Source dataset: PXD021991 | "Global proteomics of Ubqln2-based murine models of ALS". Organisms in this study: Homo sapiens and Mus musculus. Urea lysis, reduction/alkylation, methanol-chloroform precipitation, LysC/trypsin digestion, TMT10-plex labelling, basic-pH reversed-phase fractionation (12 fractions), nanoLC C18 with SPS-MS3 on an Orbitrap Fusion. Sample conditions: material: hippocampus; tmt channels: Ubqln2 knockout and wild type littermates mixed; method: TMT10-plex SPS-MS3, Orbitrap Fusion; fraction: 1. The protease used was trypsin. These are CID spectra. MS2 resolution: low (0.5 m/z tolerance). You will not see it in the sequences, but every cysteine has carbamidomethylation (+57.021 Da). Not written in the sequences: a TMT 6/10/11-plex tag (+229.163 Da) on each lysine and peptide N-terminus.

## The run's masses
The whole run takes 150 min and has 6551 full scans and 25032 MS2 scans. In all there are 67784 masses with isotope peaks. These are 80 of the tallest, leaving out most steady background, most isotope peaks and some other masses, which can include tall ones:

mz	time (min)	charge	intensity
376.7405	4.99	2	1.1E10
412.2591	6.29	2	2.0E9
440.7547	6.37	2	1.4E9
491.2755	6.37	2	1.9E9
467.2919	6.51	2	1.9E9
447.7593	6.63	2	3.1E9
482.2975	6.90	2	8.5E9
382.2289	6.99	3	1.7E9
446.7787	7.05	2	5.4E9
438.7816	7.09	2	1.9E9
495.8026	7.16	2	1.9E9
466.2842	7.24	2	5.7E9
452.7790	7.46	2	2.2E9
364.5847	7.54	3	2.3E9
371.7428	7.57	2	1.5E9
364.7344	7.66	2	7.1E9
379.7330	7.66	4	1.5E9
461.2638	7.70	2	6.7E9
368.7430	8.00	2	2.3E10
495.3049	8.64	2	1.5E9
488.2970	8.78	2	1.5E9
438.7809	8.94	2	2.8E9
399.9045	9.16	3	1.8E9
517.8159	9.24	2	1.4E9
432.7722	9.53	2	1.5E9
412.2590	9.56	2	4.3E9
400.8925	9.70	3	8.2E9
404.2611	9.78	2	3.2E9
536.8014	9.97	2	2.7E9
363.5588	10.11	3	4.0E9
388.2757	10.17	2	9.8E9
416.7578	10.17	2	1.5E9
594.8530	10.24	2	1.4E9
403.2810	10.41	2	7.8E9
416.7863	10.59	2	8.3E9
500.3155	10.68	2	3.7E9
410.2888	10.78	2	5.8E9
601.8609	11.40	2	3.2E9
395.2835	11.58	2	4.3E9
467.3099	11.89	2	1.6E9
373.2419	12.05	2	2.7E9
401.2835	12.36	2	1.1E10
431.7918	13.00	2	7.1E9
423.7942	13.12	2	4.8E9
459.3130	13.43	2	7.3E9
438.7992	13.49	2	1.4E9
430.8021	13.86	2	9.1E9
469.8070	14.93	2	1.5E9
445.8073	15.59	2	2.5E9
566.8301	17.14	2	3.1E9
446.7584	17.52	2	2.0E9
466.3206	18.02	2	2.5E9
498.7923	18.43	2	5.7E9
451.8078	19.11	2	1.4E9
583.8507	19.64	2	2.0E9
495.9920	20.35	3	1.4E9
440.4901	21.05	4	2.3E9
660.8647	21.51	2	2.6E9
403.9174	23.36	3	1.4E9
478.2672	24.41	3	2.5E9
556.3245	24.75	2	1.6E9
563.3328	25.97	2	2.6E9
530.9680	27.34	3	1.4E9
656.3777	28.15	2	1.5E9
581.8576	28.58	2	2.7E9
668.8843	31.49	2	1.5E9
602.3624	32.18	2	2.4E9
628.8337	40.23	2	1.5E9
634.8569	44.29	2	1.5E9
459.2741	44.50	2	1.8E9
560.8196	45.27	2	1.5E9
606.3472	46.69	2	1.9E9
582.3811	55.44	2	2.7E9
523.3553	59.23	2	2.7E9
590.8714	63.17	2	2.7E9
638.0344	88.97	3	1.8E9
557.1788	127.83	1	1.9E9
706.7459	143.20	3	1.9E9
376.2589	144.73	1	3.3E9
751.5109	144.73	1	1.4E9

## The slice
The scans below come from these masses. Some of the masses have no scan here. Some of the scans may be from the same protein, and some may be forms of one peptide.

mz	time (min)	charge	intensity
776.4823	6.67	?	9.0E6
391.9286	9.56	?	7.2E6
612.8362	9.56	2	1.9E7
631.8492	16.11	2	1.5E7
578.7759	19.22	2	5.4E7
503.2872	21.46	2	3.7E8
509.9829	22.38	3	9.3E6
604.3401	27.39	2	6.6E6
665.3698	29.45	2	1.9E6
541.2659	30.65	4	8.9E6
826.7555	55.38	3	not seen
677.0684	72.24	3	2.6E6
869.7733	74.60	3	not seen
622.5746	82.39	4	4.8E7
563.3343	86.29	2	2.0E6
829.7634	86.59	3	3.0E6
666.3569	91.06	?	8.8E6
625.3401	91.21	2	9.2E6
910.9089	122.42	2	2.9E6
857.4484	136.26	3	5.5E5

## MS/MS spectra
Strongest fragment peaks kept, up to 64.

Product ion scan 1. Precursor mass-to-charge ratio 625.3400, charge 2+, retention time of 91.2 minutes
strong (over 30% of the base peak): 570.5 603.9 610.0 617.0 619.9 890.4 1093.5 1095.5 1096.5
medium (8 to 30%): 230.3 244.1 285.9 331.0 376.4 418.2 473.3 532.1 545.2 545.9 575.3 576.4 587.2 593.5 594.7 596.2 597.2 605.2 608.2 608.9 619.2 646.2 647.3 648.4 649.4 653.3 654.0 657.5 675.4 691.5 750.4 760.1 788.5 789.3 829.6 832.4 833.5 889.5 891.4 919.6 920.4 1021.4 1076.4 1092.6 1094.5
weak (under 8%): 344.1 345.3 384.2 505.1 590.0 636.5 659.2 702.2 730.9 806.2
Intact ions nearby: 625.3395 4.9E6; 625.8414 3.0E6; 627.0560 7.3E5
Sequence: TMLAWGWR, confident
Fragment matches: [(331.0, "b1"), (344.1, "y2-NH3"), (418.2, "y3"), (575.3, "b3"), (587.2, "y4-NH3"), (646.2, "b4"), (675.4, "y5"), (788.5, "y6"), (832.4, "b5"), (889.5, "b6"), (919.6, "y7")]

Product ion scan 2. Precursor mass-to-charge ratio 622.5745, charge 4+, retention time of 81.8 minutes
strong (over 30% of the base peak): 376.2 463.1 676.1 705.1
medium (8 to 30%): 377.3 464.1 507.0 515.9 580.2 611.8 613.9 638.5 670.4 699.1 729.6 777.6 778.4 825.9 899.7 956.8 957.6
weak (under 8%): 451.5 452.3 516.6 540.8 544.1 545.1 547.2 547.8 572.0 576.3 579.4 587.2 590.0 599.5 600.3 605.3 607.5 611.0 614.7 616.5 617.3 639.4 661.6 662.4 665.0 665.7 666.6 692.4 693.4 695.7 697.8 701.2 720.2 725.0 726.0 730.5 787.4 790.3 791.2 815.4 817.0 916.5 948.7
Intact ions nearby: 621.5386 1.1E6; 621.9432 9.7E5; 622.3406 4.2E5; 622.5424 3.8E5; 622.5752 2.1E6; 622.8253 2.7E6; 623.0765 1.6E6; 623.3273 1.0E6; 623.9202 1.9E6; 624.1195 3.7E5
Sequence: QTIENSQGAYQEAFDISK, fairly confident
Fragment matches: [(376.2, "y1"), (377.3, "y1 13C"), (463.1, "y2"), (464.1, "y2 13C"), (515.9, "b7++"), (576.3, "y3"), (580.2, "b9++"), (729.6, "y11++"), (815.4, "b5"), (825.9, "b13++"), (956.8, "b15++")]

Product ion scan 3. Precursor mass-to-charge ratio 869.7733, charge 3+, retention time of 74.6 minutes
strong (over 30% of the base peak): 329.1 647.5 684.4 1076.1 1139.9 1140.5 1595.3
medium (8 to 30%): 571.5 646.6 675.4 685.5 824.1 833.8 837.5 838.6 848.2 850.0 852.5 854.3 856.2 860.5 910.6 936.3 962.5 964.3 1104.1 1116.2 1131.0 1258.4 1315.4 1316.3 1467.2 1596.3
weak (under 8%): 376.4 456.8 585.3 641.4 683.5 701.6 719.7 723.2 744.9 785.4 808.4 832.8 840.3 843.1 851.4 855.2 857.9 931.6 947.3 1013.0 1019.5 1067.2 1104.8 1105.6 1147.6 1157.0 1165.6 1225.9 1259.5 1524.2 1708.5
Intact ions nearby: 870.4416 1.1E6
Sequence: DLLLPESCTGPPQGQAEGAGAPGR, fairly confident
Fragment matches: [(329.1, "y3"), (571.5, "b3"), (585.3, "y7"), (646.6, "y14++"), (675.4, "y15++"), (684.4, "b4"), (685.5, "b4 13C"), (785.4, "y9"), (840.3, "y18-H2O++"), (848.2, "b14++"), (910.6, "b6"), (947.3, "b16++"), (962.5, "y20++"), (1076.1, "b19++"), (1131.0, "b21-H2O++"), (1139.9, "b21++"), (1258.4, "b9"), (1259.5, "b9 13C"), (1315.4, "b10"), (1316.3, "b10 13C")]

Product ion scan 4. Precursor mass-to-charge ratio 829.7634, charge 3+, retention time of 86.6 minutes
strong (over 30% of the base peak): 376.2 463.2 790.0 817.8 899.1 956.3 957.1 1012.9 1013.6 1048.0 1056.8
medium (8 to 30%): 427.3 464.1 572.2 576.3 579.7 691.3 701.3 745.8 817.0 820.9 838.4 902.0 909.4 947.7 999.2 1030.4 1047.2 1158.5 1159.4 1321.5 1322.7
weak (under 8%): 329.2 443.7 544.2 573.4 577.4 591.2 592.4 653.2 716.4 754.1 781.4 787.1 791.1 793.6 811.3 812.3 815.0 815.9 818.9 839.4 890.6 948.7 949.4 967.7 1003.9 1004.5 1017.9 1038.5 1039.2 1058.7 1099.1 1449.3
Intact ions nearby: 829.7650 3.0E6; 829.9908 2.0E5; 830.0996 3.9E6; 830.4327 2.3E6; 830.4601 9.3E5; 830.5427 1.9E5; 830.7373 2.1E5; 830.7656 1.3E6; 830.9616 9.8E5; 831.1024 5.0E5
The same neutral mass as scan 2, at another charge, but 5 min later. Recurring here: that scan's b15++, y1, y2 and y3.
Sequence: QTIENSQGAYQEAFDISK, confident
Fragment matches: [(376.2, "y1"), (463.2, "y2"), (464.1, "y2 13C"), (572.2, "b3"), (573.4, "b3 13C"), (576.3, "y3"), (577.4, "y3 13C"), (579.7, "b9++"), (691.3, "y4"), (701.3, "b4"), (716.4, "b11-H2O++"), (790.0, "b12++"), (793.6, "y12++"), (838.4, "y5"), (839.4, "y5 13C"), (899.1, "b14++"), (909.4, "y6"), (949.4, "y15-H2O++"), (956.3, "b15++"), (1003.9, "b16-H2O++"), (1012.9, "b16++"), (1030.4, "b7"), (1038.5, "y7"), (1056.8, "b17++"), (1158.5, "b9"), (1159.4, "b9 13C"), (1321.5, "b10")]

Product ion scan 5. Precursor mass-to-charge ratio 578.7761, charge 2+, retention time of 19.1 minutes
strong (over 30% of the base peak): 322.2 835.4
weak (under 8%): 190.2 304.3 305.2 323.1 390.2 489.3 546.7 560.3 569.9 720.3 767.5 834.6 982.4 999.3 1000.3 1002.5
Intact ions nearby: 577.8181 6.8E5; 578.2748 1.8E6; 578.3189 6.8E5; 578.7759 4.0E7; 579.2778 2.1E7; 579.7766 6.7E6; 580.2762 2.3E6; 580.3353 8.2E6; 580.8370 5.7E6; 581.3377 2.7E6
Sequence: CVACDFR, confident
Fragment matches: [(305.2, "y2-NH3"), (322.2, "y2"), (390.2, "b1"), (489.3, "b2"), (560.3, "b3"), (569.9, "parent-H2O++"), (720.3, "b4"), (835.4, "b5"), (982.4, "b6")]

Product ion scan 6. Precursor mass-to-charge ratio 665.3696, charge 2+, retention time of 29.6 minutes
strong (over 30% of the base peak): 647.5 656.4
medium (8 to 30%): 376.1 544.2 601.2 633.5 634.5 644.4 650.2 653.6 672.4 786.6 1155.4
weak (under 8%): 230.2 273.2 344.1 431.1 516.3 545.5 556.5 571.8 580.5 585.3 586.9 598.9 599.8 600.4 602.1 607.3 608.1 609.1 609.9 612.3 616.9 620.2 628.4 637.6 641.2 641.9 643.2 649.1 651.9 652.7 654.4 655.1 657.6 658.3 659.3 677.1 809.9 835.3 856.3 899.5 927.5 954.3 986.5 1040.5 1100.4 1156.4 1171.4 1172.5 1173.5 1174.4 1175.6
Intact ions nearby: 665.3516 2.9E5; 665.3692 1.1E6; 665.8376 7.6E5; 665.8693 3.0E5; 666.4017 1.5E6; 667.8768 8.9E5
Sequence: NSLGAPSALDR, confident
Fragment matches: [(344.1, "b1"), (431.1, "b2"), (516.3, "a3"), (544.2, "b3"), (601.2, "b4"), (602.1, "b4 13C"), (641.2, "y6-NH3"), (656.4, "parent-H2O++"), (658.3, "y6"), (659.3, "y6 13C"), (672.4, "b5"), (856.3, "b7"), (927.5, "b8"), (986.5, "y10"), (1040.5, "b9"), (1155.4, "b10"), (1156.4, "b10 13C")]

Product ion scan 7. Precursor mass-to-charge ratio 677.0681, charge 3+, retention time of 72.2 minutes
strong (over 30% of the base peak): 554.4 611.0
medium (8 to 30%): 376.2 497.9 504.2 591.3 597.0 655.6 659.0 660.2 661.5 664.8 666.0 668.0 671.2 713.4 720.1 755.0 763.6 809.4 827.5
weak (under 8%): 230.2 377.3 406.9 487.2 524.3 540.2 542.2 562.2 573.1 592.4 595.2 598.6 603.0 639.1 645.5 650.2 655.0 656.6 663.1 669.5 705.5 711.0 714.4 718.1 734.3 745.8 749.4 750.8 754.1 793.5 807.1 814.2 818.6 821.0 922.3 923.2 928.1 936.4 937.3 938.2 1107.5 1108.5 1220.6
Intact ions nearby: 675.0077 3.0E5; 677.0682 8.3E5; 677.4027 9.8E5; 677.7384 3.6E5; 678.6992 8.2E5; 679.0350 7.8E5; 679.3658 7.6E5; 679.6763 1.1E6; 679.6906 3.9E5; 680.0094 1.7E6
Sequence: REVVPPSIIMSSQK, confident
Fragment matches: [(376.2, "y1"), (377.3, "y1 13C"), (497.9, "b7++"), (504.2, "y2"), (554.4, "b8++"), (591.3, "y3"), (592.4, "y3 13C"), (611.0, "b9++"), (659.0, "y10++"), (671.2, "parent-H2O+++"), (713.4, "b4"), (714.4, "b4 13C"), (720.1, "b11++"), (763.6, "b12++"), (793.5, "b5-NH3"), (809.4, "y5"), (827.5, "b13++")]

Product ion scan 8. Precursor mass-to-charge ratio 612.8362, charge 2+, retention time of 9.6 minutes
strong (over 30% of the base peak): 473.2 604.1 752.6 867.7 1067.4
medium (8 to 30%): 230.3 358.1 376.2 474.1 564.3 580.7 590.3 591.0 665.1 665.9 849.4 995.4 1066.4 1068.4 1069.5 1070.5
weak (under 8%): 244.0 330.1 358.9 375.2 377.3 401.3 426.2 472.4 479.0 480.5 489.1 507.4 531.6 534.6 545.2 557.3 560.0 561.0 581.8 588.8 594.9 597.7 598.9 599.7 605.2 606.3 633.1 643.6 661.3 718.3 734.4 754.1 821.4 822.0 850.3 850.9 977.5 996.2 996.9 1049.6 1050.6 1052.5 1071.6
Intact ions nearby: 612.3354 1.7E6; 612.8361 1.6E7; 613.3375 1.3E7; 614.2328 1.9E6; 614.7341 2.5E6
Sequence: QDSTGMK, confident
Fragment matches: [(330.1, "a1"), (358.1, "b1"), (358.9, "b1 13C"), (376.2, "y1"), (377.3, "y1 13C"), (473.2, "b2"), (474.1, "b2 13C"), (507.4, "y2"), (564.3, "y3"), (604.1, "parent-H2O++"), (661.3, "b4"), (665.1, "y4"), (718.3, "b5"), (734.4, "y5-H2O"), (752.6, "y5"), (821.4, "a6"), (849.4, "b6"), (850.3, "b6 13C"), (867.7, "y6")]

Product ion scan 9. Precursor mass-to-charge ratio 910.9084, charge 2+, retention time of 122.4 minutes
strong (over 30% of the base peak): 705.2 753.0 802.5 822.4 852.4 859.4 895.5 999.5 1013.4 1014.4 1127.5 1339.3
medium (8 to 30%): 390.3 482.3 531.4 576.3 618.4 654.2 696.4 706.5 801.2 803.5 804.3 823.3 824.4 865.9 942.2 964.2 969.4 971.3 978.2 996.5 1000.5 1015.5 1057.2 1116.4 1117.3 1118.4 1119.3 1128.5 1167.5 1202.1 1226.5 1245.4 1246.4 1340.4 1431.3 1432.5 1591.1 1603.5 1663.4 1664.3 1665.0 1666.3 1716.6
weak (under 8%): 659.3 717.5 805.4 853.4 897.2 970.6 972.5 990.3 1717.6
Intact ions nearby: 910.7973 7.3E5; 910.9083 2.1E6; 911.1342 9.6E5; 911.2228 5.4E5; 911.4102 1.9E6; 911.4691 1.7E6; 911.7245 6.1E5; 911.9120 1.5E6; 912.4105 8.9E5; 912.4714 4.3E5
Sequence: CWEFFPAGDCFR, confident
Fragment matches: [(390.3, "b1"), (482.3, "y3"), (576.3, "b2"), (654.2, "y5"), (705.2, "b3"), (804.3, "y7-H2O"), (822.4, "y7"), (823.3, "y7 13C"), (852.4, "b4"), (853.4, "b4 13C"), (969.4, "y8"), (971.3, "a5"), (999.5, "b5"), (1000.5, "b5 13C"), (1116.4, "y9"), (1117.3, "y9 13C"), (1167.5, "b7"), (1245.4, "y10"), (1246.4, "y10 13C"), (1339.3, "b9"), (1340.4, "b9 13C")]

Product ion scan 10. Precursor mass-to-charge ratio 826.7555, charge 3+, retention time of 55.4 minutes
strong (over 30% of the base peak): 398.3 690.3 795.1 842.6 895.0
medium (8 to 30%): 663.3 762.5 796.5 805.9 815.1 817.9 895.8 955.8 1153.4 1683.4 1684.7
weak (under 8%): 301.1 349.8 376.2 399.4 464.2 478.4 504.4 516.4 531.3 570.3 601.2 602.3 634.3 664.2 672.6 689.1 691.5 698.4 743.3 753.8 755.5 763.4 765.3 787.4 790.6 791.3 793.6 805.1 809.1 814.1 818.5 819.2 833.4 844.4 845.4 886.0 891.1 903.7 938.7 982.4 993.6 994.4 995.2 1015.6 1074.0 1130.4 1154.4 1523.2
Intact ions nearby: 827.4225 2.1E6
Sequence: ASQSSPGPPDPCLCPPPQK, confident
Fragment matches: [(301.1, "b1"), (349.8, "y4++"), (376.2, "y1"), (398.3, "y5++"), (478.4, "y6++"), (601.2, "y3"), (602.3, "y3 13C"), (663.3, "y9++"), (690.3, "b5"), (698.4, "y4"), (762.5, "b13++"), (787.4, "b6"), (795.1, "y5"), (817.9, "y12++"), (833.4, "b14-H2O++"), (842.6, "b14++"), (844.4, "b7"), (845.4, "b7 13C"), (886.0, "y14-H2O++"), (891.1, "b15++"), (895.0, "y14++"), (955.8, "y6"), (1153.4, "b10"), (1154.4, "b10 13C"), (1683.4, "b14")]

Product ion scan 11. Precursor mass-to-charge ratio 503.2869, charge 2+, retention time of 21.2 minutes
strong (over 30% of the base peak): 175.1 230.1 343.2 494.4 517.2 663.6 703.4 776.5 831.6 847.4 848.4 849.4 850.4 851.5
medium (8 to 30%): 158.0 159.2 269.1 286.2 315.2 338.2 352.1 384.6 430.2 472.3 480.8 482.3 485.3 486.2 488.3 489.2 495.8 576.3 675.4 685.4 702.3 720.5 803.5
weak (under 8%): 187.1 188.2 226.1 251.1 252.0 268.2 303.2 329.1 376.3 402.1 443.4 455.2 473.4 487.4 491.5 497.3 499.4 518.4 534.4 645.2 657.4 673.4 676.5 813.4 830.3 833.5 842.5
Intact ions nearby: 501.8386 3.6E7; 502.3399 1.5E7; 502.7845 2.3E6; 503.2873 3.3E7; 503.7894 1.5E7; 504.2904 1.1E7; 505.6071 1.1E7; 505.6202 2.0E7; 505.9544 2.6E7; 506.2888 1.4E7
Sequence: LSSGAWR, fairly confident
Fragment matches: [(158.0, "y1-NH3"), (159.2, "imm. W"), (175.1, "y1"), (315.2, "a1"), (343.2, "b1"), (430.2, "b2"), (494.4, "parent-H2O++"), (499.4, "b3-H2O"), (517.2, "b3"), (518.4, "b3 13C"), (576.3, "y5"), (803.5, "a6"), (813.4, "b6-H2O"), (831.6, "b6")]

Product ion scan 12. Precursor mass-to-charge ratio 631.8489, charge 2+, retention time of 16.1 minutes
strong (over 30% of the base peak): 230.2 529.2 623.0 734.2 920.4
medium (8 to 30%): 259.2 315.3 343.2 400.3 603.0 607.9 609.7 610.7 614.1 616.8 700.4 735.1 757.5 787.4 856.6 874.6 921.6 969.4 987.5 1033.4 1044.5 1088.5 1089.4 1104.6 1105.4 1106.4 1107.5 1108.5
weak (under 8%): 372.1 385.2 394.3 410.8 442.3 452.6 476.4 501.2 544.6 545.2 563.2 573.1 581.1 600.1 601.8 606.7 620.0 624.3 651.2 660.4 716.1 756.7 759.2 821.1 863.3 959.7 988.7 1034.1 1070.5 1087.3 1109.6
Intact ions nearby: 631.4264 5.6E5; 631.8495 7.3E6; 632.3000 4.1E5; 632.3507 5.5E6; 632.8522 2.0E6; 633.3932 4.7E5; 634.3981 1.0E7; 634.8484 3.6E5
Sequence: LGEGNSSITR, confident
Fragment matches: [(259.2, "y2-NH3"), (315.3, "a1"), (343.2, "b1"), (400.3, "b2"), (476.4, "y4"), (529.2, "b3"), (545.2, "y5-H2O"), (623.0, "parent-H2O++"), (700.4, "b5"), (734.2, "y7"), (735.1, "y7 13C"), (787.4, "b6"), (863.3, "y8"), (920.4, "y9"), (921.6, "y9 13C"), (987.5, "b8"), (1070.5, "b9-H2O"), (1088.5, "b9"), (1089.4, "b9 13C")]

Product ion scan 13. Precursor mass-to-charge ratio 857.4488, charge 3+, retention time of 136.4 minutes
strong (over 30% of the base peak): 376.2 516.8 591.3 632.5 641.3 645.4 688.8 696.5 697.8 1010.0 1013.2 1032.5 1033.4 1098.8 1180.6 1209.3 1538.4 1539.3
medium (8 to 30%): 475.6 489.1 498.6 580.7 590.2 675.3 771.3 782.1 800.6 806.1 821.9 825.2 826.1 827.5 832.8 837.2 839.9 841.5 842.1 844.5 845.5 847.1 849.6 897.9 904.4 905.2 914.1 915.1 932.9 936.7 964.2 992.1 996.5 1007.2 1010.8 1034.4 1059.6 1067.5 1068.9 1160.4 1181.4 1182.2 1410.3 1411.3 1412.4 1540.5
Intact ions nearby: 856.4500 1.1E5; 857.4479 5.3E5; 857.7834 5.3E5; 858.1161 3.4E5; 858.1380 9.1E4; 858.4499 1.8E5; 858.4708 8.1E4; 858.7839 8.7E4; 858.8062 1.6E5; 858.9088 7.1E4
Sequence: LEFDGLYITEQPSEDDIK, fairly confident
Fragment matches: [(376.2, "y1"), (516.8, "y7++"), (580.7, "y8++"), (591.3, "a3"), (632.5, "b9-H2O++"), (641.3, "b9++"), (645.4, "y9++"), (904.4, "b6"), (1032.5, "y7"), (1033.4, "y7 13C"), (1067.5, "b7"), (1180.6, "b8"), (1181.4, "b8 13C")]

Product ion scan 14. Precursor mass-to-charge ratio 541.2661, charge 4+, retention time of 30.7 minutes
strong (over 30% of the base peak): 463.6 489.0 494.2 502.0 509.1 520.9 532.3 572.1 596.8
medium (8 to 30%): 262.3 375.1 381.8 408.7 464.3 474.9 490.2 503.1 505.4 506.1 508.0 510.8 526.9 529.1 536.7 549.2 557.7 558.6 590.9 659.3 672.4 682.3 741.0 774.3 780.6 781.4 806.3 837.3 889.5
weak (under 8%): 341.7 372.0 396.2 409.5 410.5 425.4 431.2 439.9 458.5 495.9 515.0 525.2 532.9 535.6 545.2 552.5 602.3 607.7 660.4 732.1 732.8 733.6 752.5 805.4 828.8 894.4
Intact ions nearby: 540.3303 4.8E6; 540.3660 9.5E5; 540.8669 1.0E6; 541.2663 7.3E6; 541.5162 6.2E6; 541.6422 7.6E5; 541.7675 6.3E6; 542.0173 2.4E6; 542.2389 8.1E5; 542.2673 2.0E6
Sequence: AIMHHEGHMDDGLNLSR, confident
Fragment matches: [(341.7, "b4++"), (375.1, "y3"), (396.2, "b2-H2O"), (463.6, "b10+++"), (474.9, "b6++"), (489.0, "y4"), (490.2, "y4 13C"), (494.2, "y13+++"), (502.0, "b11+++"), (510.8, "y9++"), (520.9, "b12+++"), (536.7, "parent-H2O++++"), (545.2, "b3"), (572.1, "b8++"), (596.8, "b14+++"), (602.3, "y5"), (607.7, "y11++"), (659.3, "y6"), (660.4, "y6 13C"), (672.4, "y12++"), (682.3, "b4"), (741.0, "y13++"), (752.5, "b11++"), (774.3, "y7"), (780.6, "b12++"), (837.3, "b13++"), (889.5, "y8"), (894.4, "b14++")]

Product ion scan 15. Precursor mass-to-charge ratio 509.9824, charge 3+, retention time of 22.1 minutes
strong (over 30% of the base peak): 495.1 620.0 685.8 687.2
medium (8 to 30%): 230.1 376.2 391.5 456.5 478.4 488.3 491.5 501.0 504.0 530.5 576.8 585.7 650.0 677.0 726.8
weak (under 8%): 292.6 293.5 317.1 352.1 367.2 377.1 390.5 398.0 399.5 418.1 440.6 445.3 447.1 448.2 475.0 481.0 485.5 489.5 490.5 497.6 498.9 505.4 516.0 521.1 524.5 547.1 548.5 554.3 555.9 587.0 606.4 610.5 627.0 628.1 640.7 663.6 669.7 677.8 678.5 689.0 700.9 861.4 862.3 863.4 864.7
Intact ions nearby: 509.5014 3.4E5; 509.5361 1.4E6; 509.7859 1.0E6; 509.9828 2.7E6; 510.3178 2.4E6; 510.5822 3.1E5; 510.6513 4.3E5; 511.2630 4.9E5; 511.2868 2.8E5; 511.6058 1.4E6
Sequence: STETFKK, fairly confident
Fragment matches: [(317.1, "b1"), (376.2, "y1"), (377.1, "y1 13C"), (491.5, "y4++"), (504.0, "parent-H2O+++"), (555.9, "y5++"), (576.8, "b6++"), (606.4, "y6++")]

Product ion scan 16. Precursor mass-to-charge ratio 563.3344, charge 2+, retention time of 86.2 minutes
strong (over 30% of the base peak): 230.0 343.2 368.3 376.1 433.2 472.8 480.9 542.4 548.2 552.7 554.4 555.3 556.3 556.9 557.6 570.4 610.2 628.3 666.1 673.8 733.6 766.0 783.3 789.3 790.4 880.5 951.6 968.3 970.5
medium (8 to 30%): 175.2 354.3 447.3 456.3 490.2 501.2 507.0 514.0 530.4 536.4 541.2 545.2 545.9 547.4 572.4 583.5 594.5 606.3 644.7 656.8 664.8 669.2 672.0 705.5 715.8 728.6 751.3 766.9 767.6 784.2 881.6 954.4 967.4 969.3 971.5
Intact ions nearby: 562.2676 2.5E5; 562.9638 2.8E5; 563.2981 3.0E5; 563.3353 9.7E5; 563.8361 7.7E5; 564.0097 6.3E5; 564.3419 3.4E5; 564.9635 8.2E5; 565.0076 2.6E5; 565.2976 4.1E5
Sequence: LLNYFAR, fairly confident
Fragment matches: [(175.2, "y1"), (343.2, "b1"), (456.3, "b2"), (542.4, "a3"), (554.4, "parent-H2O++"), (570.4, "b3"), (733.6, "b4"), (783.3, "y6"), (784.2, "y6 13C"), (880.5, "b5"), (881.6, "b5 13C"), (951.6, "b6")]

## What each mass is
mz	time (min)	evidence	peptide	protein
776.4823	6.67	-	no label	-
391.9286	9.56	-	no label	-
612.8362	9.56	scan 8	QDSTGMK	Plekha5
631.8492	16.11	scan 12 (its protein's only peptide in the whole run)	LGEGNSSITR	Snx32 (rests on one peptide)
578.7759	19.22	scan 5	CVACDFR	Cfap418
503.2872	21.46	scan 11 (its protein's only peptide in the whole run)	LSSGAWR	Fgd2 (rests on one peptide)
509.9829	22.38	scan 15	STETFKK	Cfap418
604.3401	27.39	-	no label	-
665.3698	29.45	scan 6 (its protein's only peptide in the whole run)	NSLGAPSALDR	Arhgap33 (rests on one peptide)
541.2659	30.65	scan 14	AIMHHEGHMDDGLNLSR	Ryr2
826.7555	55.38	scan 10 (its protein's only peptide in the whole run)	ASQSSPGPPDPCLCPPPQK	Nacad (rests on one peptide)
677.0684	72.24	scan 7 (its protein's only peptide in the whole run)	REVVPPSIIMSSQK	Ndufa7 (rests on one peptide)
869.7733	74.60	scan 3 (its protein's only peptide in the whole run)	DLLLPESCTGPPQGQAEGAGAPGR	Rai1 (rests on one peptide)
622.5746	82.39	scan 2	QTIENSQGAYQEAFDISK	Ywhaq
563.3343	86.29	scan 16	LLNYFAR	Ryr2
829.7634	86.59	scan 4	QTIENSQGAYQEAFDISK	Ywhaq
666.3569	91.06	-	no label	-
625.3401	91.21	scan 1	TMLAWGWR	Ryr2
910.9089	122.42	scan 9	CWEFFPAGDCFR	Ryr2
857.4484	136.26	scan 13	LEFDGLYITEQPSEDDIK	Ryr2 (or a close relative)

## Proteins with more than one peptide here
- Scans 1, 9, 13, 14 and 16: 5 peptides of Ryanodine receptor 2 (Ryr2, E9Q401). These scans cover residues 391-407, 2780-2787, 4489-4495, 4609-4626 and 4947-4958 of its 4966 residues. 1 of the peptides could also come from a close relative.
- Scans 5 and 15: 2 peptides of Cilia- and flagella-associated protein 418 (Cfap418, Q3UJP5). These scans cover residues 54-60 and 134-140 of its 209 residues.